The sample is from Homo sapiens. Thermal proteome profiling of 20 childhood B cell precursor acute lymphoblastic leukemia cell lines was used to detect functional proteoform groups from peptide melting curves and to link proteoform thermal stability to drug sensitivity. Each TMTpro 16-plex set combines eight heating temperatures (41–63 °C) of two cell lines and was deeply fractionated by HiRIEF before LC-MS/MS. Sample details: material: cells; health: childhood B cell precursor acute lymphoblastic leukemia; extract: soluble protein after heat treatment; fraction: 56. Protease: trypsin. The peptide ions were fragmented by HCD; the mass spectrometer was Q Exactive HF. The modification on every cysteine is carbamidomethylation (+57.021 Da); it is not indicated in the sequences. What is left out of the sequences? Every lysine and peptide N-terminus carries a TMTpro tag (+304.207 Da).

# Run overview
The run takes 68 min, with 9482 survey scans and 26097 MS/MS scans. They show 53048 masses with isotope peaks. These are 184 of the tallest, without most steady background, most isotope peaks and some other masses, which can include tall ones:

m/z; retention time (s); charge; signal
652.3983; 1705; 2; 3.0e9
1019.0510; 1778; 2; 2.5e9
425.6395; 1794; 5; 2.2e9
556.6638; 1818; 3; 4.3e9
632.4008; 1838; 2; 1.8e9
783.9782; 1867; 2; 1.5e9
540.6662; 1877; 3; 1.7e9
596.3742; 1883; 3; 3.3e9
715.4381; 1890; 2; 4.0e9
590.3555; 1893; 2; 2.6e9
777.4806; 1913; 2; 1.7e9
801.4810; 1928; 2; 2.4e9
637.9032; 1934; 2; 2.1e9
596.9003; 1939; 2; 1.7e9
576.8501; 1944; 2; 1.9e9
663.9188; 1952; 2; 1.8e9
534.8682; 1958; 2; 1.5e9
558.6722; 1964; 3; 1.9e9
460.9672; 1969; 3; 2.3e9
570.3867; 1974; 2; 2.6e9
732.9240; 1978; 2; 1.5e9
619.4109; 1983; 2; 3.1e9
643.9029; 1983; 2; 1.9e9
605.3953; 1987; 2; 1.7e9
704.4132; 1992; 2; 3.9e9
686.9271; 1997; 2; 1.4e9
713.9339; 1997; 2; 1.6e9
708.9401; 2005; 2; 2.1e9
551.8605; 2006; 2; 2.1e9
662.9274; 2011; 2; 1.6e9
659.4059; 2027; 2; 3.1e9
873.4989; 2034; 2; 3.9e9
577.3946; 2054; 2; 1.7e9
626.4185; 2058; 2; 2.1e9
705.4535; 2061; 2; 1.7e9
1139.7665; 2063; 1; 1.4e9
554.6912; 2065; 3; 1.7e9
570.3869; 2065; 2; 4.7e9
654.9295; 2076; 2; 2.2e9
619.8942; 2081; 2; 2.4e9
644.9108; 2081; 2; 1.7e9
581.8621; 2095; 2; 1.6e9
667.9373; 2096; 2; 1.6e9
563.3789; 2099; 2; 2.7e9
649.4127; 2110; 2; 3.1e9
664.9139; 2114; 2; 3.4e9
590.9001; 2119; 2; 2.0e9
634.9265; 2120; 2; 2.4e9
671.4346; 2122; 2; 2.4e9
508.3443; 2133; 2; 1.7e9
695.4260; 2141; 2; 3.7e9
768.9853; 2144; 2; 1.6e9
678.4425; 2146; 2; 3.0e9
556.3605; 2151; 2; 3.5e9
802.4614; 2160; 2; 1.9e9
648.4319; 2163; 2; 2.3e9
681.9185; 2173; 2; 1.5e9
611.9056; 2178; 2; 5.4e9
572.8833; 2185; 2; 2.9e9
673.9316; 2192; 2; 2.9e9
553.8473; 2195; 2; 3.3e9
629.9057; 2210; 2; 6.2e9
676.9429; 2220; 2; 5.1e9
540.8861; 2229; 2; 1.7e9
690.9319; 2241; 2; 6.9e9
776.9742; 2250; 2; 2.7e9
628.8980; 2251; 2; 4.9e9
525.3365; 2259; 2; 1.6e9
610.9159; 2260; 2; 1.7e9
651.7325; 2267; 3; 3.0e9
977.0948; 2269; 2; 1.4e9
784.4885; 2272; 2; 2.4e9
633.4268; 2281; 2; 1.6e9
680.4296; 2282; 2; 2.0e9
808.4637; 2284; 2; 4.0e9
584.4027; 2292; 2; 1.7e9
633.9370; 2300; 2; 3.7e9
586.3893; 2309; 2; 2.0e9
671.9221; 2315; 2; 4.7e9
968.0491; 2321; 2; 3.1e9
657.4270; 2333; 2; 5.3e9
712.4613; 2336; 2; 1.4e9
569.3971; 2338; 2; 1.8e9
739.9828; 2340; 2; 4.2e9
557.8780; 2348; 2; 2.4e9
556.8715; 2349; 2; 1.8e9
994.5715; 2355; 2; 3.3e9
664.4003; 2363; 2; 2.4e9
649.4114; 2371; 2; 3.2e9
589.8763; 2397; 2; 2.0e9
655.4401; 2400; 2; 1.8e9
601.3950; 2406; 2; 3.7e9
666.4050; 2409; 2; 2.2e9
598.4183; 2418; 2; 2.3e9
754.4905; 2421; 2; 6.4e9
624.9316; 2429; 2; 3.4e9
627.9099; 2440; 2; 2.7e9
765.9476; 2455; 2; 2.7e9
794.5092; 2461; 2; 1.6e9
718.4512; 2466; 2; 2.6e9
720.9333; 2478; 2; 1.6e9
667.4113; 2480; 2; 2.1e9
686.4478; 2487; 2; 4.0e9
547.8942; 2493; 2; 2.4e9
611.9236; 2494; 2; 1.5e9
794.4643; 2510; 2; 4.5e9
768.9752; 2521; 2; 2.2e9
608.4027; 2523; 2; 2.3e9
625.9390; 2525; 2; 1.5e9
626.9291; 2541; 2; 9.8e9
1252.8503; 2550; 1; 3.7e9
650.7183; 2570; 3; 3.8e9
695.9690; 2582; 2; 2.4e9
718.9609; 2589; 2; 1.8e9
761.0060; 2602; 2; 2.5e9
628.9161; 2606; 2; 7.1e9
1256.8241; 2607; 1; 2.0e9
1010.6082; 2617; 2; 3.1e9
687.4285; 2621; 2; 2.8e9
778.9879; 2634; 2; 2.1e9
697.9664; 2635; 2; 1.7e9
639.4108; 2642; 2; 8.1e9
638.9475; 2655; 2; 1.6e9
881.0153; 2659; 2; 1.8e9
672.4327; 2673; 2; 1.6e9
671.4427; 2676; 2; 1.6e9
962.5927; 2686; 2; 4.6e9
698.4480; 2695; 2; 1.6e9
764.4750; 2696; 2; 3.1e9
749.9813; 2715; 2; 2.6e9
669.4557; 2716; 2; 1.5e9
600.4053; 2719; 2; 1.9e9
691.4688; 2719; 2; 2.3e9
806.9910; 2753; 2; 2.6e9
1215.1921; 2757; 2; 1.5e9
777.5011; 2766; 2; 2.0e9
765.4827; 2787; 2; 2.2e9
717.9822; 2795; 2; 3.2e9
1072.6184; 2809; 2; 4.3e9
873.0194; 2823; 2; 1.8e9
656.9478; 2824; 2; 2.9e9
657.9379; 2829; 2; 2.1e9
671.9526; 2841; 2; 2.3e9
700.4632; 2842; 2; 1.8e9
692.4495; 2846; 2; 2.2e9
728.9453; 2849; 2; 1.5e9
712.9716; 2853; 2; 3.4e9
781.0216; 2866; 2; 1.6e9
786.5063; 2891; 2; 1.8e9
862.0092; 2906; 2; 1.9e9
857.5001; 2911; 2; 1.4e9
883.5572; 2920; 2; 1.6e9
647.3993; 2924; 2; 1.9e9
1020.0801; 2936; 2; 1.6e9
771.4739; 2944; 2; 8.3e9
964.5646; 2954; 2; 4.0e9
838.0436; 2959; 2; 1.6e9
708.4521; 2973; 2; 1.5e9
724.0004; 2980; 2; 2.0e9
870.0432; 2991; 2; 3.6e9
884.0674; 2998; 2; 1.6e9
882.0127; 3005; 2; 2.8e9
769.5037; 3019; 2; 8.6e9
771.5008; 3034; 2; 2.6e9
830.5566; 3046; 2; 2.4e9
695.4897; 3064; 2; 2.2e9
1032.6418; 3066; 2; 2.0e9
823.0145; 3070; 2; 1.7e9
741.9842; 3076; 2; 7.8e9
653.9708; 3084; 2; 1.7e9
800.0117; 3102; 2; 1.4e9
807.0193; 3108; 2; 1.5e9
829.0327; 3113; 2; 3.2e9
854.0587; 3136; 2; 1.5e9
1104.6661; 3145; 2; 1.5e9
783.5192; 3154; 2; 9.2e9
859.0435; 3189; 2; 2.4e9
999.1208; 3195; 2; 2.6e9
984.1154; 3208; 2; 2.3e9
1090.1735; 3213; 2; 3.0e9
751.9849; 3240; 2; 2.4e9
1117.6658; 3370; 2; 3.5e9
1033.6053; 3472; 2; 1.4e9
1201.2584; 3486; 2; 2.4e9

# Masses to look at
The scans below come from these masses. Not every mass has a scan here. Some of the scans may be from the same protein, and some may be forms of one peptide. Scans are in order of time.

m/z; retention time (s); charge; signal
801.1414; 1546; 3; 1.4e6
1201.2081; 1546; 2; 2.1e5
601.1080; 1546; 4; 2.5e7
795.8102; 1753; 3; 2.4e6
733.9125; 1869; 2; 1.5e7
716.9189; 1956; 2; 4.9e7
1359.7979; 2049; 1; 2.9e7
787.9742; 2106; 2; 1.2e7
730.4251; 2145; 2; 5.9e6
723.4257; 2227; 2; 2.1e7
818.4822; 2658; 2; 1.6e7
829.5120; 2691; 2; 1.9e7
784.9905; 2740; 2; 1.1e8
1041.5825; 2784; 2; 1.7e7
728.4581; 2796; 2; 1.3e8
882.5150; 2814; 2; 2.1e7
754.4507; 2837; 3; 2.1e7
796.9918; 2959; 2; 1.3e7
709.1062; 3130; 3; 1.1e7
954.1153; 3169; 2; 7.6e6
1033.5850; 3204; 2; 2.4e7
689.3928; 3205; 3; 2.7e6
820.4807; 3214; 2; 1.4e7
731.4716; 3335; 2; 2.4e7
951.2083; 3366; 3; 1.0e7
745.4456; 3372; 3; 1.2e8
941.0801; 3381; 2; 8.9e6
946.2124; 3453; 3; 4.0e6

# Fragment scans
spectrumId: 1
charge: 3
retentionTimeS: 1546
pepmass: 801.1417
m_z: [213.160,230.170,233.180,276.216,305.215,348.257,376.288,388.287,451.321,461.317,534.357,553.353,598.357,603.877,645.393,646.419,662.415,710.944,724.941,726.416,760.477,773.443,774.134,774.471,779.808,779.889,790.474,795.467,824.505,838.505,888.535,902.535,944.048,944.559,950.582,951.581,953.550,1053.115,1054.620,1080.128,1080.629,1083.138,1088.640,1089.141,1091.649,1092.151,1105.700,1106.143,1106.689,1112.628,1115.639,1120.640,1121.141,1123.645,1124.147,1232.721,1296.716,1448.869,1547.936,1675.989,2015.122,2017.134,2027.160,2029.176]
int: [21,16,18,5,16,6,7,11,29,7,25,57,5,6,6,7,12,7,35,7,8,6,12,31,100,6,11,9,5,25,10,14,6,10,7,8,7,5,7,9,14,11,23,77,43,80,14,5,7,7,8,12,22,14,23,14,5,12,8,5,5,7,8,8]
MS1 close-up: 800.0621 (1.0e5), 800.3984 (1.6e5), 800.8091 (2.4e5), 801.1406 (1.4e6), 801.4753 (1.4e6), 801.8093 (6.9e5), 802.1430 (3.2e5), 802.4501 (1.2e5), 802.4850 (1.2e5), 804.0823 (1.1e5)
Peak annotations:
| m/z | ion |
|---|---|
| 451.321 | y1 +K |
| 598.357 | y2 +M(+15.99) |
| 726.416 | y3 +Q |
| 953.550 | y5 +VQ |
| 1296.716 | y8 +TIE |
| 461.317 | b1 +R |
| 1105.700 | b4 +KPD |
| 553.353 | b4(2+) |
| 603.877 | b5(2+) +T |
| 1448.869 | b7 +IE |
| 724.941 | b7(2+) |
| 1547.936 | b8 +V |
| 774.471 | b8(2+) |
| 1675.989 | b9 +Q |
| 838.505 | b9(2+) |
| 902.535 | b10(2+) +Q |
| 534.357 | y2-64 |
| 662.415 | y3-64 |
| 790.474 | y4-64 |
| 1232.721 | y8-64 |
| 779.808 | p-64(3+) |
| 795.467 | p-17(3+) |
| 645.393 | internal-KPD |
| 305.215 | whole tag |
Leading candidate: RKPDTIEVQQM(+15.99)K
Match confidence: 0.99
Next best: none close
From: Moesin (MSN, P26038) (or a close relative)

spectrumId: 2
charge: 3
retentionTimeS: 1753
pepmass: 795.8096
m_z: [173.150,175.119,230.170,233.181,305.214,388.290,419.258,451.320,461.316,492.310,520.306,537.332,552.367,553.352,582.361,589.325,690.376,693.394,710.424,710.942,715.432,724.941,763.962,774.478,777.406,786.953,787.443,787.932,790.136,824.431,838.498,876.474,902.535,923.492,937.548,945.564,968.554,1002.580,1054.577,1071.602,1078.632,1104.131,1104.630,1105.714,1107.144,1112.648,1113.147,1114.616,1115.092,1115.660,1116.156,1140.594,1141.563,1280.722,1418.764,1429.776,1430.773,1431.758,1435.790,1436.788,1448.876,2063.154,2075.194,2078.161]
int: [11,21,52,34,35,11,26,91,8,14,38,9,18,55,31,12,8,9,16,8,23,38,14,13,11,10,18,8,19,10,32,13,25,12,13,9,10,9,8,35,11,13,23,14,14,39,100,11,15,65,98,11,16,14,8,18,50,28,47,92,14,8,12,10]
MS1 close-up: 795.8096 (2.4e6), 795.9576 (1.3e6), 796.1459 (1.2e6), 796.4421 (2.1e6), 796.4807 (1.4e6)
Against scan 1, this peptide measures about 16.00 Da lighter. Recurring here: that scan's b1, b4(2+), b7, b7(2+), b8(2+), b9(2+), b10(2+) and y1. Moved by the same mass: scan 1's y2 to 582.361, y3 to 710.424, y5 to 937.548, y8 to 1280.722.
Peak annotations:
| m/z | ion |
|---|---|
| 451.320 | y1 +K |
| 582.361 | y2 +M |
| 710.424 | y3 +Q |
| 937.548 | y5 +VQ |
| 1280.722 | y8 +TIE |
| 461.316 | b1 +R |
| 553.352 | b4(2+) +KPD |
| 1448.876 | b7 +TIE |
| 724.941 | b7(2+) |
| 774.478 | b8(2+) +V |
| 838.498 | b9(2+) +Q |
| 902.535 | b10(2+) +Q |
| 693.394 | y3-17 |
| 790.136 | p-17(3+) |
| 305.214 | whole tag |
Leading candidate: RKPDTIEVQQMK
Match confidence: 0.99
Next best: none close
From: Moesin (MSN, P26038) (or a close relative)

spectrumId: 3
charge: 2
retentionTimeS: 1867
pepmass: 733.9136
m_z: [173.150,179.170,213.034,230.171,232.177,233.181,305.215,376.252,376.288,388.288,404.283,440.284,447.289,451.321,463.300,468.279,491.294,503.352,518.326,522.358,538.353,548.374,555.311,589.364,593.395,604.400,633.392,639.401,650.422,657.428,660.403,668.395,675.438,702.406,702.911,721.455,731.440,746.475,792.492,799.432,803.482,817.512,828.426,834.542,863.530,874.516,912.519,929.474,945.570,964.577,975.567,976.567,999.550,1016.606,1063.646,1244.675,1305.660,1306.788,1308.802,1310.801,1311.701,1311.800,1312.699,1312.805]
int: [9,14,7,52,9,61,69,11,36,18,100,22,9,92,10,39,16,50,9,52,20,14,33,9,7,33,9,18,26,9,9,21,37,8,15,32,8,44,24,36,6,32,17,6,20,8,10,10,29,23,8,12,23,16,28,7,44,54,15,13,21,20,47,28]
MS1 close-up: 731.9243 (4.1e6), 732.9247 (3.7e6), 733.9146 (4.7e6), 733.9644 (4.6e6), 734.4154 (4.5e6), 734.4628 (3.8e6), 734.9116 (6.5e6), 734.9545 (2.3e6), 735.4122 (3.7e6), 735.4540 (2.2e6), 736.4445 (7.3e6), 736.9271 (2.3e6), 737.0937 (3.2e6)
Peak annotations:
| m/z | ion |
|---|---|
| 451.321 | y1 +K |
| 538.353 | y2 +S |
| 639.401 | y3 +T |
| 799.432 | y4 +C |
| 912.519 | y5 +I |
| 999.550 | y6 +S |
| 468.279 | b1 +Y |
| 555.311 | b2 +S |
| 668.395 | b3 +I |
| 828.426 | b4 +C |
| 929.474 | b5 +T |
| 440.284 | a1 |
| 305.215 | whole tag |
Leading candidate: YSICTSK
Match confidence: 0.99
Next best: none close
From: DNA-directed RNA polymerase III subunit RPC1 (POLR3A, O14802)
Probable co-eluting peptide: VVTAAAQAK (2+, m/z 733.96): b2 503.352, y2 522.358, b3 604.400, b4 675.438, y4 721.455, b5 746.475, y5 792.492, b6 817.512, y6 863.530, b7 945.570, y7 964.577, b8 1016.606, y8 1063.646

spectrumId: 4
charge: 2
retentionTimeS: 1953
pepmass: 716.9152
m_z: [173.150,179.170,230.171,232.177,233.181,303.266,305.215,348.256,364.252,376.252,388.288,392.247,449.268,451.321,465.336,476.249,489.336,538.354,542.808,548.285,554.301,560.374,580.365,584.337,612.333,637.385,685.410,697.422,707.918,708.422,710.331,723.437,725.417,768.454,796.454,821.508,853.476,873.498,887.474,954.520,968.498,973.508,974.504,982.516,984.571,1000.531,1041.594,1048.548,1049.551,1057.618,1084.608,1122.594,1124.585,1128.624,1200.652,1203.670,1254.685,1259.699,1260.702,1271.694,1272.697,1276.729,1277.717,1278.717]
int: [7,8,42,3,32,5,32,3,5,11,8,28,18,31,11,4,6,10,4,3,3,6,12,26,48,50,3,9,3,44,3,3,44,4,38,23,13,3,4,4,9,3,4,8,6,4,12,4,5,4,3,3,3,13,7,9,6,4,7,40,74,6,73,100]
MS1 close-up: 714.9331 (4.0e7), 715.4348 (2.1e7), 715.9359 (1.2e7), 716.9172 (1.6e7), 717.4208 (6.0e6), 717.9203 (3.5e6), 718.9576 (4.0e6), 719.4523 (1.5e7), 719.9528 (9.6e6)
Peak annotations: none
Leading candidate: unidentified

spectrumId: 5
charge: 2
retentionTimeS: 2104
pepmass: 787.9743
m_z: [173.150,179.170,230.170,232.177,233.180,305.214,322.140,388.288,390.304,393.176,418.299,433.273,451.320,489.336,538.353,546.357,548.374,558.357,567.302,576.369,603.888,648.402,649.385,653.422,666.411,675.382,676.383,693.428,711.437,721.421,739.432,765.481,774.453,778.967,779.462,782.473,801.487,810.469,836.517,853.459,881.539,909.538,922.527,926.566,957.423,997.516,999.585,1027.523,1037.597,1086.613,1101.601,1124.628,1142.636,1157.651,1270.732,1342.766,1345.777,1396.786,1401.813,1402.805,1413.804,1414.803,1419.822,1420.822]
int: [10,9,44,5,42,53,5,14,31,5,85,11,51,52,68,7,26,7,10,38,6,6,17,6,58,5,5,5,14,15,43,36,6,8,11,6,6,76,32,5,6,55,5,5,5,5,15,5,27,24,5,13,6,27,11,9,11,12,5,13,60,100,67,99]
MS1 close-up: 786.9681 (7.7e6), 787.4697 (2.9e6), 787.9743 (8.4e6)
Peak annotations:
| m/z | ion |
|---|---|
| 451.320 | y1 +K |
| 538.353 | y2 +S |
| 666.411 | y3 +Q |
| 765.481 | y4 +V |
| 836.517 | y5 +A |
| 999.585 | y6 +Y |
| 1086.613 | y7 +S |
| 1157.651 | y8 +A |
| 418.299 | b1 +L |
| 489.336 | b2 +A |
| 576.369 | b3 +S |
| 739.432 | b4 +Y |
| 810.469 | b5 +A |
| 909.538 | b6 +V |
| 1037.597 | b7 +Q |
| 1124.628 | b8 +S |
| 648.402 | y3-18 |
| 649.385 | y3-17 |
| 558.357 | b3-18 |
| 721.421 | b4-18 |
| 390.304 | a1 |
| 548.374 | a3 |
| 711.437 | a4 |
| 782.473 | a5 |
| 881.539 | a6 |
| 778.967 | p-18(2+) |
| 779.462 | p-17(2+) |
| 322.140 | internal-ASY |
| 393.176 | internal-ASYA |
| 305.214 | whole tag |
Leading candidate: LASYAVQSK
Match confidence: 0.99
Next best: none close
From: Moesin (MSN, P26038)

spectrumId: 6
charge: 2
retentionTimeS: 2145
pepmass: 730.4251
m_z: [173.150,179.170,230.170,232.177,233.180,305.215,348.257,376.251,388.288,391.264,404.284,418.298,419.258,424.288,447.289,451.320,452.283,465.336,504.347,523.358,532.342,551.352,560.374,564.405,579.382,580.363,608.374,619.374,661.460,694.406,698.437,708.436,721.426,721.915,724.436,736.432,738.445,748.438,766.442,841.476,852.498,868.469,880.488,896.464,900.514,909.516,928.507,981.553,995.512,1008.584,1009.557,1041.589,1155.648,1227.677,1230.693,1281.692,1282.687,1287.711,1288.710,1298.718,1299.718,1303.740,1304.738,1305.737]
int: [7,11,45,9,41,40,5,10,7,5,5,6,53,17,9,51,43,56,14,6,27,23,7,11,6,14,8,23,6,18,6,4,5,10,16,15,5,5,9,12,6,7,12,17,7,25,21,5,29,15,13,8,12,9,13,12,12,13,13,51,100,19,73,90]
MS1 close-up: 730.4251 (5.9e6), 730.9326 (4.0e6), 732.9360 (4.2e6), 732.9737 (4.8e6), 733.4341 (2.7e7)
Peak annotations: none
Leading candidate: no confident match

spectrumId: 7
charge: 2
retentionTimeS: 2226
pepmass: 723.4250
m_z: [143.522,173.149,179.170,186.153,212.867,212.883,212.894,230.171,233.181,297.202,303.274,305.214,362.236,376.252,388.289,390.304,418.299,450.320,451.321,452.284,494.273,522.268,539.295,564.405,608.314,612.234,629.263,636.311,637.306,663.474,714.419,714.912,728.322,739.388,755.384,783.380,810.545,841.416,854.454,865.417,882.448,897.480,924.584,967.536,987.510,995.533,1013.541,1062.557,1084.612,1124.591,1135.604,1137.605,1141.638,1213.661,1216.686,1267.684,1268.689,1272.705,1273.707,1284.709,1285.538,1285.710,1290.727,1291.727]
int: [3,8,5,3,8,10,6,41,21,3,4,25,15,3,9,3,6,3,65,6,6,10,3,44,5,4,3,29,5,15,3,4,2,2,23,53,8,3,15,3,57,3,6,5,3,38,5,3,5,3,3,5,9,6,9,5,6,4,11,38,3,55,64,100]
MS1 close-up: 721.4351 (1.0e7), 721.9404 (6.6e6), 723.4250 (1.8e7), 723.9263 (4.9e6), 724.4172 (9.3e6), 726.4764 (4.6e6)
Peak annotations:
| m/z | ion |
|---|---|
| 451.321 | y1 +K |
| 564.405 | y2 +L |
| 663.474 | y3 +V |
| 810.545 | y4 +F |
| 924.584 | y5 +N |
| 1084.612 | y6 +C |
| 362.236 | b1 +G |
| 522.268 | b2 +C |
| 636.311 | b3 +N |
| 783.380 | b4 +F |
| 882.448 | b5 +V |
| 995.533 | b6 +L |
| 865.417 | b5-17 |
| 494.273 | a2 |
| 608.314 | a3 |
| 755.384 | a4 |
| 854.454 | a5 |
| 967.536 | a6 |
| 714.419 | p-18(2+) |
| 714.912 | p-17(2+) |
| 305.214 | whole tag |
Leading candidate: GCNFVLK
Match confidence: 0.99
Next best: none close
From: 4'-phosphopantetheine phosphatase (PANK4, Q9NVE7)

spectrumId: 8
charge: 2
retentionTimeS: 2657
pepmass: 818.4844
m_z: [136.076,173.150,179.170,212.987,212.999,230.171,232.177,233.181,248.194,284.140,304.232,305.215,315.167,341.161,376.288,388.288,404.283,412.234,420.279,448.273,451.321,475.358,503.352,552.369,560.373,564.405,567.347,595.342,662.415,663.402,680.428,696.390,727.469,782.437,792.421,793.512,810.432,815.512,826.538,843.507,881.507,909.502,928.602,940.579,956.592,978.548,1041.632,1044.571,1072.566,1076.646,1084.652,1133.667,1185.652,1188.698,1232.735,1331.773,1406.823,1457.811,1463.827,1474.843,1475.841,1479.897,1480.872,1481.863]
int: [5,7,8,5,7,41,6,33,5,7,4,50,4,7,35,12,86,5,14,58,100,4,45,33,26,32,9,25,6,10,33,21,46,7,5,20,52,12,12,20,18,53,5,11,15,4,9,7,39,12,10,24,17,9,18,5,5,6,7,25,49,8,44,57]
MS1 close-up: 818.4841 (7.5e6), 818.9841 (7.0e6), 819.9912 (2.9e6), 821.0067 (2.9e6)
Peak annotations:
| m/z | ion |
|---|---|
| 451.321 | y1 +K |
| 564.405 | y2 +I |
| 727.469 | y3 +Y |
| 826.538 | y4 +V |
| 940.579 | y5 +N |
| 1041.632 | y6 +T |
| 1188.698 | y7 +F |
| 448.273 | b1 +E(+14.02) |
| 595.342 | b2 +F |
| 696.390 | b3 +T |
| 810.432 | b4 +N |
| 909.502 | b5 +V |
| 1072.566 | b6 +Y |
| 1185.652 | b7 +I |
| 792.421 | b4-18 |
| 420.279 | a1 |
| 567.347 | a2 |
| 782.437 | a4 |
| 881.507 | a5 |
| 1044.571 | a6 |
| 315.167 | internal-TNV |
| 136.076 | immonium Y |
| 305.215 | whole tag |
Leading candidate: E(+14.02)FTNVYIK
Match confidence: 0.90
Next best: none close
From: Polyadenylate-binding protein 1 (PABPC1, P11940) (or a close relative)

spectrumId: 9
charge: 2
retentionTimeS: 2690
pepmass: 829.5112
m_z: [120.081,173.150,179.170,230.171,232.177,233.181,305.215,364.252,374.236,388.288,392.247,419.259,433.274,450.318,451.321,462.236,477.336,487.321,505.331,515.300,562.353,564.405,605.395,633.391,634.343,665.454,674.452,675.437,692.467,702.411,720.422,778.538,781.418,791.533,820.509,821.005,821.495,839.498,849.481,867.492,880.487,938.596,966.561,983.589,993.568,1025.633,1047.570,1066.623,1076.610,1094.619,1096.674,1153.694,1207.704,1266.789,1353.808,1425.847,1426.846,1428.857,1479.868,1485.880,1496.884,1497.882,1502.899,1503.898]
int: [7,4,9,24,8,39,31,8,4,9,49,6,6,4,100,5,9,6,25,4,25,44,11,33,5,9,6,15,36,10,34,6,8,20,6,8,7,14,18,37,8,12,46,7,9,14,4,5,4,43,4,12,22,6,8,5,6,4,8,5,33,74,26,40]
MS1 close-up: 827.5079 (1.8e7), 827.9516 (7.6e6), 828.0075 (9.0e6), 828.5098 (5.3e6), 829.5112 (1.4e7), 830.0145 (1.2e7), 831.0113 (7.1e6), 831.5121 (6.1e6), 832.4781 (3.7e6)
Peak annotations:
| m/z | ion |
|---|---|
| 451.321 | y1 +K |
| 564.405 | y2 +I |
| 692.467 | y3 +Q |
| 791.533 | y4 +V |
| 938.596 | y5 +F |
| 1025.633 | y6 +S |
| 1096.674 | y7 +A |
| 1153.694 | y8 +G |
| 392.247 | b1 +S |
| 505.331 | b2 +L |
| 562.353 | b3 +G |
| 633.391 | b4 +A |
| 720.422 | b5 +S |
| 867.492 | b6 +F |
| 966.561 | b7 +V |
| 1094.619 | b8 +Q |
| 1207.704 | b9 +I |
| 674.452 | y3-18 |
| 675.437 | y3-17 |
| 487.321 | b2-18 |
| 702.411 | b5-18 |
| 849.481 | b6-18 |
| 1076.610 | b8-18 |
| 364.252 | a1 |
| 477.336 | a2 |
| 605.395 | a4 |
| 839.498 | a6 |
| 1066.623 | a8 |
| 820.509 | p-18(2+) |
| 821.005 | p-17(2+) |
| 462.236 | internal-SFVQ |
| 120.081 | immonium F |
| 305.215 | whole tag |
Leading candidate: SLGASFVQIK
Match confidence: 0.99
Next best: none close
From: Isoform ZAKbeta of Mitogen-activated protein kinase kinase kinase 20 (MAP3K20, Q9NYL2-2) (or a close relative)

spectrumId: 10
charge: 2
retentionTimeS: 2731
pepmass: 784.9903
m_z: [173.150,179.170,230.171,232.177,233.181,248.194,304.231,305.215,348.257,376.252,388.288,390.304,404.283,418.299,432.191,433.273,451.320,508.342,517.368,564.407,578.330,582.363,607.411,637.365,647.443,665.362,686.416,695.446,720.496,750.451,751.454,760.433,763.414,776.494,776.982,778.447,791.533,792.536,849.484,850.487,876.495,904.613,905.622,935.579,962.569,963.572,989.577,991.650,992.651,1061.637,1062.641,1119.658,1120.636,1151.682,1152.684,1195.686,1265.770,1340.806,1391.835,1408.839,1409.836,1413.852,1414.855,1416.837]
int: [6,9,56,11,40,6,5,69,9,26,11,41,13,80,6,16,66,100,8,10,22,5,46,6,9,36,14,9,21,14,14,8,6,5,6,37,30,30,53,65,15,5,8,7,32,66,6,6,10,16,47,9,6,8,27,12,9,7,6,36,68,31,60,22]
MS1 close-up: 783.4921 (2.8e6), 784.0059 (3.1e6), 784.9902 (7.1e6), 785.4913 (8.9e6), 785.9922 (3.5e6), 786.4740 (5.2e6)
Peak annotations:
| m/z | ion |
|---|---|
| 451.320 | y1 +K |
| 508.342 | y2 +G |
| 607.411 | y3 +V |
| 720.496 | y4 +L |
| 791.533 | y5 +A |
| 904.613 | y6 +I |
| 991.650 | y7 +S |
| 1151.682 | y8 +C |
| 418.299 | b1 +I |
| 578.330 | b2 +C |
| 665.362 | b3 +S |
| 778.447 | b4 +I |
| 849.484 | b5 +A |
| 962.569 | b6 +L |
| 1061.637 | b7 +V |
| 760.433 | b4-18 |
| 390.304 | a1 |
| 637.365 | a3 |
| 750.451 | a4 |
| 432.191 | internal-CSIA |
| 305.215 | whole tag |
| 792.536 | y5 isotope |
Leading candidate: ICSIALVGK
Match confidence: 0.99
Next best: none close
From: CTP synthase 2 (CTPS2, Q9NRF8)

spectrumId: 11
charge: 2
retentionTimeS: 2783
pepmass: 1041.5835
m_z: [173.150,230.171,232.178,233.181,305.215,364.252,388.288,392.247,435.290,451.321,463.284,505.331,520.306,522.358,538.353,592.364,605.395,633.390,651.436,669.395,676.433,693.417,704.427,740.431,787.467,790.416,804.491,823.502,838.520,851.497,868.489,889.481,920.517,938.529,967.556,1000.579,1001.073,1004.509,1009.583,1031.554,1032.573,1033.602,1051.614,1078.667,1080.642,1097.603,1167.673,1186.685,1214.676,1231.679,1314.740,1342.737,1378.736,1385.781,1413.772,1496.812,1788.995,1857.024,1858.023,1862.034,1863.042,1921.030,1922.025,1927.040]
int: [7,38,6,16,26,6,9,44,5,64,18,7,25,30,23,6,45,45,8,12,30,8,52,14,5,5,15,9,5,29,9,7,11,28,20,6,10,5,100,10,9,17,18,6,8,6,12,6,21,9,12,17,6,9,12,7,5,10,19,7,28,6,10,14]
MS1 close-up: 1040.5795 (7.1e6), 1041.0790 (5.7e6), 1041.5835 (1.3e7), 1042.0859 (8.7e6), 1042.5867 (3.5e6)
Peak annotations:
| m/z | ion |
|---|---|
| 451.321 | y1 +K |
| 522.358 | y2 +A |
| 669.395 | y3 +M(+15.99) |
| 740.431 | y4 +A |
| 868.489 | y5 +Q |
| 1031.554 | y6 +Y |
| 1231.679 | y8 +SL |
| 1378.736 | y9 +F |
| 392.247 | b1 +S |
| 463.284 | b2 +A |
| 520.306 | b3 +G |
| 633.390 | b4 +L |
| 704.427 | b5 +A |
| 851.497 | b6 +F |
| 938.529 | b7 +S |
| 1051.614 | b8 +L |
| 1214.676 | b9 +Y |
| 1342.737 | b10 +Q |
| 1413.772 | b11 +A |
| 505.331 | y2-17 |
| 804.491 | y5-64 |
| 967.556 | y6-64 |
| 1080.642 | y7-64 |
| 1167.673 | y8-64 |
| 920.517 | b7-18 |
| 1033.602 | b8-18 |
| 1496.812 | b12-64 |
| 364.252 | a1 |
| 435.290 | a2 |
| 605.395 | a4 |
| 676.433 | a5 |
| 823.502 | a6 |
| 1186.685 | a9 |
| 1314.740 | a10 |
| 1385.781 | a11 |
| 1009.583 | p-64(2+) |
| 1032.573 | p-18(2+) |
| 305.215 | whole tag |
Leading candidate: SAGLAFSLYQAM(+15.99)AK
Match confidence: 0.99
Next best: none close
From: Serpin H1 (SERPINH1, P50454)

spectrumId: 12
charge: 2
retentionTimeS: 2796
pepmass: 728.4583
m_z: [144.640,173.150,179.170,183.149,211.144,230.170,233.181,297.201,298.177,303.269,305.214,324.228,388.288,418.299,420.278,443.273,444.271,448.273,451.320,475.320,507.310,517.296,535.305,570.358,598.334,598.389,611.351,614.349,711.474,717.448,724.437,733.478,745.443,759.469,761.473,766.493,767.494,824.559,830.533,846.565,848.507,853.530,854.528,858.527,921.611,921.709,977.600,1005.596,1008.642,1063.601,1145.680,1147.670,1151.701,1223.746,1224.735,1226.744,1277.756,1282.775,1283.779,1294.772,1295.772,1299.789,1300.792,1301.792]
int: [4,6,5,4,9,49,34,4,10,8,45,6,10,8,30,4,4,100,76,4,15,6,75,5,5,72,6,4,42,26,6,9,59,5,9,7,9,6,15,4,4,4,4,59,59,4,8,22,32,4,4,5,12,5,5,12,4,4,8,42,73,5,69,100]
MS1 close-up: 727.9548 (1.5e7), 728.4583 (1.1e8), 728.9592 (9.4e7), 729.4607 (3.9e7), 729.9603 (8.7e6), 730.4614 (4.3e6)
Peak annotations:
| m/z | ion |
|---|---|
| 451.320 | y1 +K |
| 598.389 | y2 +F |
| 711.474 | y3 +L |
| 824.559 | y4 +L |
| 921.611 | y5 +P |
| 1008.642 | y6 +S |
| 448.273 | b1 +E(+14.02) |
| 535.305 | b2 +S |
| 745.443 | b4 +PL |
| 858.527 | b5 +L |
| 1005.596 | b6 +F |
| 517.296 | b2-18 |
| 614.349 | b3-18 |
| 420.278 | a1 |
| 507.310 | a2 |
| 717.448 | a4 |
| 830.533 | a5 |
| 977.600 | a6 |
| 183.149 | internal-PL-28 |
| 211.144 | internal-PL |
| 298.177 | internal-SPL |
| 324.228 | internal-PLL |
| 305.214 | whole tag |
Leading candidate: E(+14.02)SPLLFK
Match confidence: 0.90
Next best: none close
From: Moesin (MSN, P26038)

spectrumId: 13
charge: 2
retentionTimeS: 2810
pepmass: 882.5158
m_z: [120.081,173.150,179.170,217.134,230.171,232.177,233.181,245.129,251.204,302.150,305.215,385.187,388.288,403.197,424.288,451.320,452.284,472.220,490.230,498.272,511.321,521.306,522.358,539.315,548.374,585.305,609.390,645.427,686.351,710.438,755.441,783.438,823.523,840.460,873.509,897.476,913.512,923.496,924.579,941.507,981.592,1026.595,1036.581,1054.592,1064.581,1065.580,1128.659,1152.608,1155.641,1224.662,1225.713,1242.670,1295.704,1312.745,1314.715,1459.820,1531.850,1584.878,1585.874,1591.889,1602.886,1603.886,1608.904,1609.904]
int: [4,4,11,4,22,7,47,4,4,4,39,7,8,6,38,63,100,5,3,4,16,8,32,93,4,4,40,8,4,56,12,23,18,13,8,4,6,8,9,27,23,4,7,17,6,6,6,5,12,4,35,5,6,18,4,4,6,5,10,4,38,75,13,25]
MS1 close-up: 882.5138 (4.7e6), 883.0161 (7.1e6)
Peak annotations:
| m/z | ion |
|---|---|
| 451.320 | y1 +K |
| 522.358 | y2 +A |
| 609.390 | y3 +S |
| 710.438 | y4 +T |
| 823.523 | y5 +I |
| 981.592 | y7 +GT |
| 1128.659 | y8 +F |
| 1225.713 | y9 +P |
| 1312.745 | y10 +S |
| 452.284 | b1 +F |
| 539.315 | b2 +S |
| 783.438 | b4 +PF |
| 840.460 | b5 +G |
| 941.507 | b6 +T |
| 1054.592 | b7 +I |
| 1155.641 | b8 +T |
| 1242.670 | b9 +S |
| 521.306 | b2-18 |
| 923.496 | b6-18 |
| 1036.581 | b7-18 |
| 1224.662 | b9-18 |
| 1295.704 | b10-18 |
| 424.288 | a1 |
| 511.321 | a2 |
| 755.441 | a4 |
| 913.512 | a6 |
| 1026.595 | a7 |
| 873.509 | p-18(2+) |
| 217.134 | internal-PF-28 |
| 245.129 | internal-PF |
| 302.150 | internal-PFG |
| 403.197 | internal-PFGT |
| 120.081 | immonium F |
| 305.215 | whole tag |
Leading candidate: FSPFGTITSAK
Match confidence: 0.99
Next best: none close
From: Polyadenylate-binding protein 1 (PABPC1, P11940) (or a close relative)

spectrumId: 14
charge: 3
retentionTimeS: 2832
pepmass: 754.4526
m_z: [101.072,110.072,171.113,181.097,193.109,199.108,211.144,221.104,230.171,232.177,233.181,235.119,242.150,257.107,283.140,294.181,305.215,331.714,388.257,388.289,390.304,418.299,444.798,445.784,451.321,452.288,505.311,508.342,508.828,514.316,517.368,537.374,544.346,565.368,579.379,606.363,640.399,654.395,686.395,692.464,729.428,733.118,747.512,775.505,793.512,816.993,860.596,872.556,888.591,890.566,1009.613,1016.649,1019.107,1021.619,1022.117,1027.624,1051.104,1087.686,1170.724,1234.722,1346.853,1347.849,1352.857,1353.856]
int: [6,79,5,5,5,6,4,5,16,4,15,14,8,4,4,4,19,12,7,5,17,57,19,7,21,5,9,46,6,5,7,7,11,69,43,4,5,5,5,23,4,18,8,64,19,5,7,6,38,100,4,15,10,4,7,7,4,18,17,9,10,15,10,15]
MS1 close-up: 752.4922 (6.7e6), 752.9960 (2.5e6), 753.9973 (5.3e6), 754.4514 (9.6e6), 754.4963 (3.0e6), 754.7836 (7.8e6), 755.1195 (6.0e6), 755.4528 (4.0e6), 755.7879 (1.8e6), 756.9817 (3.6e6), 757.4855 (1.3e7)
Peak annotations:
| m/z | ion |
|---|---|
| 451.321 | y1 +K |
| 508.342 | y2 +G |
| 579.379 | y3 +A |
| 692.464 | y4 +L |
| 793.512 | y5 +T |
| 890.566 | y6 +P |
| 445.784 | y6(2+) |
| 1027.624 | y7 +H |
| 514.316 | y7(2+) |
| 418.299 | b1 +L |
| 565.368 | b2 +F |
| 775.505 | b4 +PL |
| 888.591 | b5 +I |
| 1016.649 | b6 +Q |
| 1087.686 | b7 +A |
| 1234.722 | b8 +M(+15.99) |
| 686.395 | b9(2+) +H |
| 388.257 | y5-18(2+) |
| 872.556 | y6-18 |
| 1009.613 | y7-18 |
| 505.311 | y7-18(2+) |
| 1170.724 | b8-64 |
| 390.304 | a1 |
| 537.374 | a2 |
| 747.512 | a4 |
| 860.596 | a5 |
| 733.118 | p-64(3+) |
| 171.113 | internal-PT-28 |
| 181.097 | internal-PT-18 |
| 199.108 | internal-PT |
| 211.144 | internal-PL |
| 235.119 | internal-HP |
| 242.150 | internal-IQ |
| 452.288 | internal-PLIQ |
| 101.072 | immonium Q |
| 110.072 | immonium H |
| 305.215 | whole tag |
Leading candidate: LFPLIQAM(+15.99)HPTLAGK
Match confidence: 0.99
Next best: none close
From: Polyadenylate-binding protein 1 (PABPC1, P11940) (or a close relative)

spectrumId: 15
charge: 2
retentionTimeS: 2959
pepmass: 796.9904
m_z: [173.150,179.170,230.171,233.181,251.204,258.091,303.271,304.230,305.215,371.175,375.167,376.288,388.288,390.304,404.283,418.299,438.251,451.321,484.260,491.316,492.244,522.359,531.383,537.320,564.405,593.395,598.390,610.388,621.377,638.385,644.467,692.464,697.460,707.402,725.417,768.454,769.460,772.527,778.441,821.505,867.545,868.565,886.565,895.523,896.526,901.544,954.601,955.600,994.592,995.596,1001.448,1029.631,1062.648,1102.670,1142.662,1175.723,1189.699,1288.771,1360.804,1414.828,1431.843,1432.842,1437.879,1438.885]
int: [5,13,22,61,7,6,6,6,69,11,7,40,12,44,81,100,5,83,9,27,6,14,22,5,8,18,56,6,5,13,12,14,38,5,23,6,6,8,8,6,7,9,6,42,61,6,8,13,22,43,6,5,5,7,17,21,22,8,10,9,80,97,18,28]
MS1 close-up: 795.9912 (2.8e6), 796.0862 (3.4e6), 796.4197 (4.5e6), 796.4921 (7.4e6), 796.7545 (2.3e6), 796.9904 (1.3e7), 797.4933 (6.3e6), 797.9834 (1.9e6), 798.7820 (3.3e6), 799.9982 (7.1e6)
Peak annotations:
| m/z | ion |
|---|---|
| 451.321 | y1 +K |
| 598.390 | y2 +F |
| 697.460 | y3 +V |
| 954.601 | y6 +SAV |
| 404.283 | b1 +V |
| 491.316 | b2 +S |
| 638.385 | b3 +F |
| 725.417 | b4 +S |
| 895.523 | b6 +AV |
| 994.592 | b7 +V |
| 707.402 | b4-18 |
| 778.441 | b5-18 |
| 376.288 | a1 |
| 610.388 | a3 |
| 305.215 | whole tag |
| 896.526 | b6 isotope |
| 955.600 | y6 isotope |
| 995.596 | b7 isotope |
Leading candidate: VSFSAVVFK isolated at M+1
Match confidence: 0.99
Next best: none close
From: Fermitin family homolog 1 (FERMT1, Q9BQL6)

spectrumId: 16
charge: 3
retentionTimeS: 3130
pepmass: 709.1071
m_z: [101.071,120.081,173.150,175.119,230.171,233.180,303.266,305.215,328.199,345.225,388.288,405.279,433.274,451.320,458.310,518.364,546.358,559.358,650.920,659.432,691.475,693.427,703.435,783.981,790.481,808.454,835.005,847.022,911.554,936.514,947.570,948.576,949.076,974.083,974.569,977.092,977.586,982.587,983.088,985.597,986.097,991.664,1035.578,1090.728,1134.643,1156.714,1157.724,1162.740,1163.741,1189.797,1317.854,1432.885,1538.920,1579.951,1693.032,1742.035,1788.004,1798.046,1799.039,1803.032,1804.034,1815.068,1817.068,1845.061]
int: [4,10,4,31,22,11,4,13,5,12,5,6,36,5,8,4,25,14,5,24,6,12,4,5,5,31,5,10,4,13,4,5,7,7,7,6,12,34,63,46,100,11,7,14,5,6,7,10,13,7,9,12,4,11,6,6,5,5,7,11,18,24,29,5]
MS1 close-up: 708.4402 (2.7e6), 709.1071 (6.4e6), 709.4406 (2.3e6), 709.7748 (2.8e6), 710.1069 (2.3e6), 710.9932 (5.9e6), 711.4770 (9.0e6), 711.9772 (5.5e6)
Peak annotations:
| m/z | ion |
|---|---|
| 175.119 | y1 +R |
| 345.225 | y3 +GL |
| 458.310 | y4 +I |
| 559.358 | y5 +T |
| 991.664 | y6 +K |
| 1090.728 | y7 +V |
| 1189.797 | y8 +V |
| 1317.854 | y9 +Q |
| 659.432 | y9(2+) |
| 1432.885 | y10 +D |
| 1579.951 | y11 +F |
| 790.481 | y11(2+) |
| 1693.032 | y12 +L |
| 847.022 | y12(2+) |
| 433.274 | b1 +Q |
| 546.358 | b2 +L |
| 693.427 | b3 +F |
| 808.454 | b4 +D |
| 936.514 | b5 +Q |
| 1035.578 | b6 +V |
| 1134.643 | b7 +V |
| 783.981 | b8(2+) +K |
| 328.199 | y3-17 |
| 650.920 | y9-17(2+) |
| 405.279 | a1 |
| 518.364 | a2 |
| 703.435 | p-17(3+) |
| 101.071 | immonium Q |
| 120.081 | immonium F |
| 305.215 | whole tag |
Leading candidate: QLFDQVVKTIGLR
Match confidence: 0.99
Next best: none close
From: Moesin (MSN, P26038) (or a close relative)

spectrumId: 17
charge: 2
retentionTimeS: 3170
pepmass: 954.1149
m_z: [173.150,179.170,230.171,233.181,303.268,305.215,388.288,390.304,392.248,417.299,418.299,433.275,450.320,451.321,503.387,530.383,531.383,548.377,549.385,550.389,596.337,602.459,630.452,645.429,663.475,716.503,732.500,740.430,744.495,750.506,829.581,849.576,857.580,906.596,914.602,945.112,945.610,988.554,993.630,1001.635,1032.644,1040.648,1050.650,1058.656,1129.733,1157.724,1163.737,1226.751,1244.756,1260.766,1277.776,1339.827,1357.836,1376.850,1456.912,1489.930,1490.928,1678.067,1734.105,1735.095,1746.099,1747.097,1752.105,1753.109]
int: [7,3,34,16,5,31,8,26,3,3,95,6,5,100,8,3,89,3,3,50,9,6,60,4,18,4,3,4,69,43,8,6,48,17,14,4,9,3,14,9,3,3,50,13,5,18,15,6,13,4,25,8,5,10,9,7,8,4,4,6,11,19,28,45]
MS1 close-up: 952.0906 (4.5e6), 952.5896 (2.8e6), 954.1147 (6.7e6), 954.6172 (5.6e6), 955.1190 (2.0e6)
Peak annotations:
| m/z | ion |
|---|---|
| 451.321 | y1 +K |
| 550.389 | y2 +V |
| 663.475 | y3 +I |
| 750.506 | y4 +S |
| 849.576 | y5 +V |
| 906.596 | y6 +G |
| 993.630 | y7 +S |
| 1050.650 | y8 +G |
| 1163.737 | y9 +I |
| 1277.776 | y10 +N |
| 1376.850 | y11 +V |
| 1489.930 | y12 +L |
| 418.299 | b1 +L |
| 531.383 | b2 +L |
| 630.452 | b3 +V |
| 744.495 | b4 +N |
| 857.580 | b5 +I |
| 914.602 | b6 +G |
| 1001.635 | b7 +S |
| 1058.656 | b8 +G |
| 1157.724 | b9 +V |
| 1244.756 | b10 +S |
| 1357.836 | b11 +I |
| 1456.912 | b12 +V |
| 732.500 | y4-18 |
| 1032.644 | y8-18 |
| 1040.648 | b8-18 |
| 1226.751 | b10-18 |
| 1339.827 | b11-18 |
| 390.304 | a1 |
| 503.387 | a2 |
| 602.459 | a3 |
| 716.503 | a4 |
| 829.581 | a5 |
| 1129.733 | a9 |
| 945.112 | p-18(2+) |
| 945.610 | p-17(2+) |
| 305.215 | whole tag |
| 1490.928 | y12 isotope |
Leading candidate: LLVNIGSGVSIVK
Match confidence: 0.99
Next best: none close
From: 4'-phosphopantetheine phosphatase (PANK4, Q9NVE7)

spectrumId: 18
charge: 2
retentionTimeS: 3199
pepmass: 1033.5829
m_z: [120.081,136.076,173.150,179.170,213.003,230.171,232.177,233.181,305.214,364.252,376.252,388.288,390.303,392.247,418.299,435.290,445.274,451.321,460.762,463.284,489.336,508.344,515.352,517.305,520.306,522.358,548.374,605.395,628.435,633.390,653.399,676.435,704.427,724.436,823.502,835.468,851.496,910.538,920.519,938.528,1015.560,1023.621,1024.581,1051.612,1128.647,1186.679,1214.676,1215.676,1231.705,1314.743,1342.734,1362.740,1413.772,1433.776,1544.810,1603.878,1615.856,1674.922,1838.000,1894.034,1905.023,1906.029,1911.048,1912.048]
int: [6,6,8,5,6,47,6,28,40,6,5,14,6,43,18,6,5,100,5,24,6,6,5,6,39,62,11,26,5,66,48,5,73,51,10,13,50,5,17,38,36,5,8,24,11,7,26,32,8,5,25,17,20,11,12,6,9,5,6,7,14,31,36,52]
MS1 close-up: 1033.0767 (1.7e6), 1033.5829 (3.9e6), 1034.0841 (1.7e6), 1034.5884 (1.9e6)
Against scan 11, the neutral mass is about 16.00 Da lighter. Recurring here: scan 11's b6, b7, b8, b9, b10, b11, y1 and y2. Moved by the same mass: that scan's y3 to 653.399, y4 to 724.436, y6 to 1015.560, y8 to 1215.676, y9 to 1362.740.
Peak annotations:
| m/z | ion |
|---|---|
| 451.321 | y1 +K |
| 522.358 | y2 +A |
| 653.399 | y3 +M |
| 724.436 | y4 +A |
| 1015.560 | y6 +YQ |
| 1128.647 | y7 +L |
| 1215.676 | y8 +S |
| 1362.740 | y9 +F |
| 1433.776 | y10 +A |
| 1603.878 | y12 +GL |
| 1674.922 | y13 +A |
| 392.247 | b1 +S |
| 463.284 | b2 +A |
| 520.306 | b3 +G |
| 633.390 | b4 +L |
| 704.427 | b5 +A |
| 851.496 | b6 +F |
| 938.528 | b7 +S |
| 1051.612 | b8 +L |
| 1214.676 | b9 +Y |
| 1342.734 | b10 +Q |
| 1413.772 | b11 +A |
| 1544.810 | b12 +M |
| 1615.856 | b13 +A |
| 835.468 | y5-17 |
| 445.274 | b2-18 |
| 920.519 | b7-18 |
| 364.252 | a1 |
| 435.290 | a2 |
| 605.395 | a4 |
| 676.435 | a5 |
| 823.502 | a6 |
| 910.538 | a7 |
| 1023.621 | a8 |
| 1186.679 | a9 |
| 1314.743 | a10 |
| 1024.581 | p-18(2+) |
| 120.081 | immonium F |
| 136.076 | immonium Y |
| 305.214 | whole tag |
Leading candidate: SAGLAFSLYQAMAK
Match confidence: 0.99
Next best: none close
From: Serpin H1 (SERPINH1, P50454)

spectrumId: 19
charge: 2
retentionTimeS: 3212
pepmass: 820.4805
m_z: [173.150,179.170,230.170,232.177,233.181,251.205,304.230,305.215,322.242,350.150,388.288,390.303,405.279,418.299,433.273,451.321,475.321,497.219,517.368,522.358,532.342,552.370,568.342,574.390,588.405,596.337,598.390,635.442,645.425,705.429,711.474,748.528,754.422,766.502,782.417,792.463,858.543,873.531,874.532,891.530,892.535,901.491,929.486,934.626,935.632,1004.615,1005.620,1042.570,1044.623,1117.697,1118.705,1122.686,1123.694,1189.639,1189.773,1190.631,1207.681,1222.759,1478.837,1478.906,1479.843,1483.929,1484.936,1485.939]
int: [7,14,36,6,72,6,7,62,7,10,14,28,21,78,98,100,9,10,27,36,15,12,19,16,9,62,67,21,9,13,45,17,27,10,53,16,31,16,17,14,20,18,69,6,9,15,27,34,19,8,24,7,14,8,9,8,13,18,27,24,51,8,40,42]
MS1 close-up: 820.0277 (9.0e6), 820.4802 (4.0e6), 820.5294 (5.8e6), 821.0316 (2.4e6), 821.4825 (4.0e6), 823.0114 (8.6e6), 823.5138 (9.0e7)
Peak annotations:
| m/z | ion |
|---|---|
| 451.321 | y1 +K |
| 598.390 | y2 +F |
| 711.474 | y3 +I |
| 858.543 | y4 +F |
| 1044.623 | y5 +W |
| 1207.681 | y6 +Y |
| 433.273 | b1 +Q |
| 596.337 | b2 +Y |
| 782.417 | b3 +W |
| 929.486 | b4 +F |
| 1042.570 | b5 +I |
| 1189.639 | b6 +F |
| 405.279 | a1 |
| 568.342 | a2 |
| 754.422 | a3 |
| 901.491 | a4 |
| 350.150 | internal-YW |
| 497.219 | internal-YWF |
| 305.215 | whole tag |
Leading candidate: QYWFIFK
Match confidence: 0.99
Next best: none close
From: Fermitin family homolog 1 (FERMT1, Q9BQL6)

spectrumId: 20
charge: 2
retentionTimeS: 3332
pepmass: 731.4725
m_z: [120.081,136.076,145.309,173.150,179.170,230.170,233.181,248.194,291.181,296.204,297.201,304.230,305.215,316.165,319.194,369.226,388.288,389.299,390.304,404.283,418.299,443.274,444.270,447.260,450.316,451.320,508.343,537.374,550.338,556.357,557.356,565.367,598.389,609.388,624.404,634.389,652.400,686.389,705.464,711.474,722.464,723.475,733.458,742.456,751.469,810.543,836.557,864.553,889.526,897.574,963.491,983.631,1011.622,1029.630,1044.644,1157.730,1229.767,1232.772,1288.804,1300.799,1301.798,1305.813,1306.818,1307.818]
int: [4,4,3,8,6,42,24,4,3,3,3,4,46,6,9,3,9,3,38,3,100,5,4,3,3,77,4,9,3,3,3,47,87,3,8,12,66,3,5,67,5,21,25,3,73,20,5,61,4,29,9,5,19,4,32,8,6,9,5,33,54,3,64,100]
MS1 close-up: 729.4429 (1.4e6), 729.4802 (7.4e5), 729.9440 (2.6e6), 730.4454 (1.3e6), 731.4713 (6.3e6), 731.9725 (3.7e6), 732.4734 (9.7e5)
Peak annotations:
| m/z | ion |
|---|---|
| 451.320 | y1 +K |
| 598.389 | y2 +F |
| 711.474 | y3 +I |
| 810.543 | y4 +V |
| 897.574 | y5 +S |
| 1044.644 | y6 +F |
| 418.299 | b1 +L |
| 565.367 | b2 +F |
| 652.400 | b3 +S |
| 751.469 | b4 +V |
| 864.553 | b5 +I |
| 1011.622 | b6 +F |
| 634.389 | b3-18 |
| 733.458 | b4-18 |
| 390.304 | a1 |
| 537.374 | a2 |
| 624.404 | a3 |
| 723.475 | a4 |
| 836.557 | a5 |
| 983.631 | a6 |
| 722.464 | p-18(2+) |
| 447.260 | internal-FSVI |
| 120.081 | immonium F |
| 305.215 | whole tag |
Leading candidate: LFSVIFK
Match confidence: 0.99
Next best: none close
From: 4'-phosphopantetheine phosphatase (PANK4, Q9NVE7)

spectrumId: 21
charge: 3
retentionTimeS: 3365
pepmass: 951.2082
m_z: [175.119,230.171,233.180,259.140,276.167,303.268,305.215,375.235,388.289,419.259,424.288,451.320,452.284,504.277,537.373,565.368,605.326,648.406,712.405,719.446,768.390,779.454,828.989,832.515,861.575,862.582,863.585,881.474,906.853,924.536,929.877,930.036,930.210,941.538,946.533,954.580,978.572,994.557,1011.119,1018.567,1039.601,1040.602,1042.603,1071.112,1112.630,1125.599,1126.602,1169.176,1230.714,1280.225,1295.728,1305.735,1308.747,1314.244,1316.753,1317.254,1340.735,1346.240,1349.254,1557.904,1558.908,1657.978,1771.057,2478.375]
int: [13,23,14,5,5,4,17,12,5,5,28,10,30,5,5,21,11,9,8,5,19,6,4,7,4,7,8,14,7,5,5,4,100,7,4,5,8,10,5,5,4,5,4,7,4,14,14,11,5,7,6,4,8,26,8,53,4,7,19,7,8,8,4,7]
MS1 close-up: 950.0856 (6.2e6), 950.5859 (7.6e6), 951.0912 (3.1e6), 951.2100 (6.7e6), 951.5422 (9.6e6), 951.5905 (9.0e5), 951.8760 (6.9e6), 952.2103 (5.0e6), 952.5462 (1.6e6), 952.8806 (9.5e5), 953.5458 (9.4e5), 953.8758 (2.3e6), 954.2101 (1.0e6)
Peak annotations:
| m/z | ion |
|---|---|
| 175.119 | y1 +R |
| 276.167 | y2 +T |
| 375.235 | y3 +V |
| 504.277 | y4 +E |
| 605.326 | y5 +T |
| 768.390 | y6 +Y |
| 881.474 | y7 +L |
| 994.557 | y8 +L |
| 1125.599 | y9 +M |
| 1557.904 | y10 +K |
| 779.454 | y10(2+) |
| 828.989 | y11(2+) +V |
| 452.284 | b1 +F |
| 565.368 | b2 +L |
| 712.405 | b3 +M(+15.99) |
| 259.140 | y2-17 |
| 648.406 | b3-64 |
| 719.446 | b4-64 |
| 1018.567 | b7-64 |
| 1230.714 | b9-64 |
| 1280.225 | b17-17(2+) |
| 424.288 | a1 |
| 537.373 | a2 |
| 929.877 | p-64(3+) |
| 305.215 | whole tag |
| 1126.602 | y9 isotope |
| 1558.908 | y10 isotope |
Leading candidate: FLM(+15.99)ANGQLVKMLLYTEVTR
Match confidence: 0.99
Next best: none close
From: Rab GDP dissociation inhibitor beta (GDI2, P50395) (or a close relative)

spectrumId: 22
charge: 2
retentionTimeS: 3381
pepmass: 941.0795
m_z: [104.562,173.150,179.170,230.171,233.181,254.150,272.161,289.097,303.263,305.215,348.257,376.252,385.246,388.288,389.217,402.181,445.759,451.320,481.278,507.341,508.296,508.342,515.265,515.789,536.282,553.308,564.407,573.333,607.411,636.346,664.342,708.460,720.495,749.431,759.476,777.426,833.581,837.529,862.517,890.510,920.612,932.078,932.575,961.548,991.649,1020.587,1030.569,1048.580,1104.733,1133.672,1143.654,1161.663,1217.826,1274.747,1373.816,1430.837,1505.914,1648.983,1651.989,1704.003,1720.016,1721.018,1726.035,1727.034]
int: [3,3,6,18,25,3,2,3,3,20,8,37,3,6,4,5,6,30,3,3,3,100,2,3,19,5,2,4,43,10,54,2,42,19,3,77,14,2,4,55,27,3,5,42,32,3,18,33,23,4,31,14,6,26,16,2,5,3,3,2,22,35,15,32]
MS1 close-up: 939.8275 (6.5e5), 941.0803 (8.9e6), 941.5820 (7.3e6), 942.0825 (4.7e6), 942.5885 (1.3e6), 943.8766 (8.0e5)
Peak annotations:
| m/z | ion |
|---|---|
| 451.320 | y1 +K |
| 508.342 | y2 +G |
| 607.411 | y3 +V |
| 720.495 | y4 +L |
| 833.581 | y5 +I |
| 920.612 | y6 +S |
| 991.649 | y7 +A |
| 1104.733 | y8 +I |
| 1217.826 | y9 +I |
| 1505.914 | y11 +CQ |
| 376.252 | b1 +A |
| 536.282 | b2 +C |
| 664.342 | b3 +Q |
| 777.426 | b4 +I |
| 890.510 | b5 +I |
| 961.548 | b6 +A |
| 1048.580 | b7 +S |
| 1161.663 | b8 +I |
| 1274.747 | b9 +L |
| 1373.816 | b10 +V |
| 1430.837 | b11 +G |
| 1030.569 | b7-18 |
| 1143.654 | b8-18 |
| 348.257 | a1 |
| 636.346 | a3 |
| 749.431 | a4 |
| 862.517 | a5 |
| 1020.587 | a7 |
| 1133.672 | a8 |
| 932.078 | p-18(2+) |
| 932.575 | p-17(2+) |
| 254.150 | internal-IAS-18 |
| 272.161 | internal-IAS |
| 289.097 | internal-CQ |
| 385.246 | internal-IIAS |
| 402.181 | internal-CQI |
| 515.265 | internal-CQII |
| 305.215 | whole tag |
Leading candidate: ACQIIASILVGK
Match confidence: 0.99
Next best: none close
From: DNA-directed RNA polymerase III subunit RPC1 (POLR3A, O14802)

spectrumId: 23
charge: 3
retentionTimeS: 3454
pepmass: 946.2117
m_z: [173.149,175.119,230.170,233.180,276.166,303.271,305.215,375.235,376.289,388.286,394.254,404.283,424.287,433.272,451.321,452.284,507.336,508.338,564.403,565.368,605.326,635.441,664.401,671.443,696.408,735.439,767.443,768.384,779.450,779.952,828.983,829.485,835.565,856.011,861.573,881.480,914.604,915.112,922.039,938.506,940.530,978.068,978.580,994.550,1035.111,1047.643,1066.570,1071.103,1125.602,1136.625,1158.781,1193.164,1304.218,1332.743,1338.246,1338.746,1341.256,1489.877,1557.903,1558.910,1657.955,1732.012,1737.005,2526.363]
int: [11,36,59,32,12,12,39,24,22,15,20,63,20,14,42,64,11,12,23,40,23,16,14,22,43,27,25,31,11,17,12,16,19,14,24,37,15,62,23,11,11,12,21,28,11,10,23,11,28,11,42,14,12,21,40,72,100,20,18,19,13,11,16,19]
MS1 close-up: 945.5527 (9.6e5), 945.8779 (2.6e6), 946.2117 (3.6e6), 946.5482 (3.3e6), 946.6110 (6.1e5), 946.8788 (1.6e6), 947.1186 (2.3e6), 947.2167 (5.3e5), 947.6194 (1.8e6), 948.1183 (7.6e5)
Peak annotations:
| m/z | ion |
|---|---|
| 175.119 | y1 +R |
| 276.166 | y2 +T |
| 375.235 | y3 +V |
| 605.326 | y5 +TE |
| 768.384 | y6 +Y |
| 994.550 | y8 +LL |
| 1125.602 | y9 +M |
| 1557.903 | y10 +K |
| 779.450 | y10(2+) |
| 828.983 | y11(2+) +V |
| 1035.111 | y15(2+) |
| 452.284 | b1 +F |
| 565.368 | b2 +L |
| 696.408 | b3 +M |
| 767.443 | b4 +A |
| 881.480 | b5 +N |
| 938.506 | b6 +G |
| 1066.570 | b7 +Q |
| 856.011 | b10(2+) +LVK |
| 978.068 | b12(2+) +ML |
| 424.287 | a1 |
| 305.215 | whole tag |
| 779.952 | y10(2+) isotope |
| 829.485 | y11(2+) isotope |
| 1558.910 | y10 isotope |
Leading candidate: FLMANGQLVKMLLYTEVTR isolated at M+1
Match confidence: 0.85
Next best: something else 0.15
From: Rab GDP dissociation inhibitor beta (GDI2, P50395) (or a close relative)

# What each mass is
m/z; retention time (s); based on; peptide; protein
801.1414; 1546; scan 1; RKPDTIEVQQM(+15.99)K; MSN (or a close relative)
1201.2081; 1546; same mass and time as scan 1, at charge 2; RKPDTIEVQQM(+15.99)K; MSN (or a close relative)
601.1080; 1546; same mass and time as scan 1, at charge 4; RKPDTIEVQQM(+15.99)K; MSN (or a close relative)
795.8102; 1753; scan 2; RKPDTIEVQQMK; MSN (or a close relative)
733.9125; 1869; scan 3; YSICTSK; POLR3A
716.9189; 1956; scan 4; unknown; -
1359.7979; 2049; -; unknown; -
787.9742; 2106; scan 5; LASYAVQSK; MSN
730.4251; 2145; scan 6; unknown; -
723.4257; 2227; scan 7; GCNFVLK; PANK4
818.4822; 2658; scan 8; E(+14.02)FTNVYIK; PABPC1 (or a close relative)
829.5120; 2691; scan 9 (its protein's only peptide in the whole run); SLGASFVQIK; MAP3K20 (or a close relative) (rests on one peptide)
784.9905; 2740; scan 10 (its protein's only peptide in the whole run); ICSIALVGK; CTPS2 (rests on one peptide)
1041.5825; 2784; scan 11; SAGLAFSLYQAM(+15.99)AK; SERPINH1
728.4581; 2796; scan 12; E(+14.02)SPLLFK; MSN
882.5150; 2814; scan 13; FSPFGTITSAK; PABPC1 (or a close relative)
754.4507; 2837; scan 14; LFPLIQAM(+15.99)HPTLAGK; PABPC1 (or a close relative)
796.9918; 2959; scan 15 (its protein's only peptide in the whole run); VSFSAVVFK isolated at M+1; FERMT1 (rests on one peptide)
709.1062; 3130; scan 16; QLFDQVVKTIGLR; MSN (or a close relative)
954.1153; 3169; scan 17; LLVNIGSGVSIVK; PANK4
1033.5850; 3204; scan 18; SAGLAFSLYQAMAK; SERPINH1
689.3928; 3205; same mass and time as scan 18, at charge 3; SAGLAFSLYQAMAK; SERPINH1
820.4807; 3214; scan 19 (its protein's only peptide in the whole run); QYWFIFK; FERMT1 (rests on one peptide)
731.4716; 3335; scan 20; LFSVIFK; PANK4
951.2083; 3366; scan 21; FLM(+15.99)ANGQLVKMLLYTEVTR; GDI2 (or a close relative)
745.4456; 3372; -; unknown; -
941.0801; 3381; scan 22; ACQIIASILVGK; POLR3A
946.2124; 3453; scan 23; FLMANGQLVKMLLYTEVTR isolated at M+1; GDI2 (or a close relative)

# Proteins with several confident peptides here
- Scans 1, 2, 5, 12 and 16: 4 peptides of Moesin (MSN, P26038). These scans cover residues 28-40, 73-79, 125-133 and 295-306 of its 577 residues. 2 of the peptides could also come from a close relative.
- Scans 3 and 22: 2 peptides of DNA-directed RNA polymerase III subunit RPC1 (POLR3A, O14802). These scans cover residues 564-575 and 1151-1157 of its 1390 residues.
- Scans 7, 17 and 20: 3 peptides of 4'-phosphopantetheine phosphatase (PANK4, Q9NVE7). These scans cover residues 154-160, 190-202 and 761-767 of its 773 residues.
- Scans 8, 13 and 14: 3 peptides of Polyadenylate-binding protein 1 (PABPC1, P11940). These scans cover residues 189-196, 314-324 and 566-580 of its 636 residues. Each could also come from a close relative.
- Scans 15 and 19: 2 peptides of Fermitin family homolog 1 (FERMT1, Q9BQL6). These scans cover residues 111-119 and 391-397 of its 677 residues.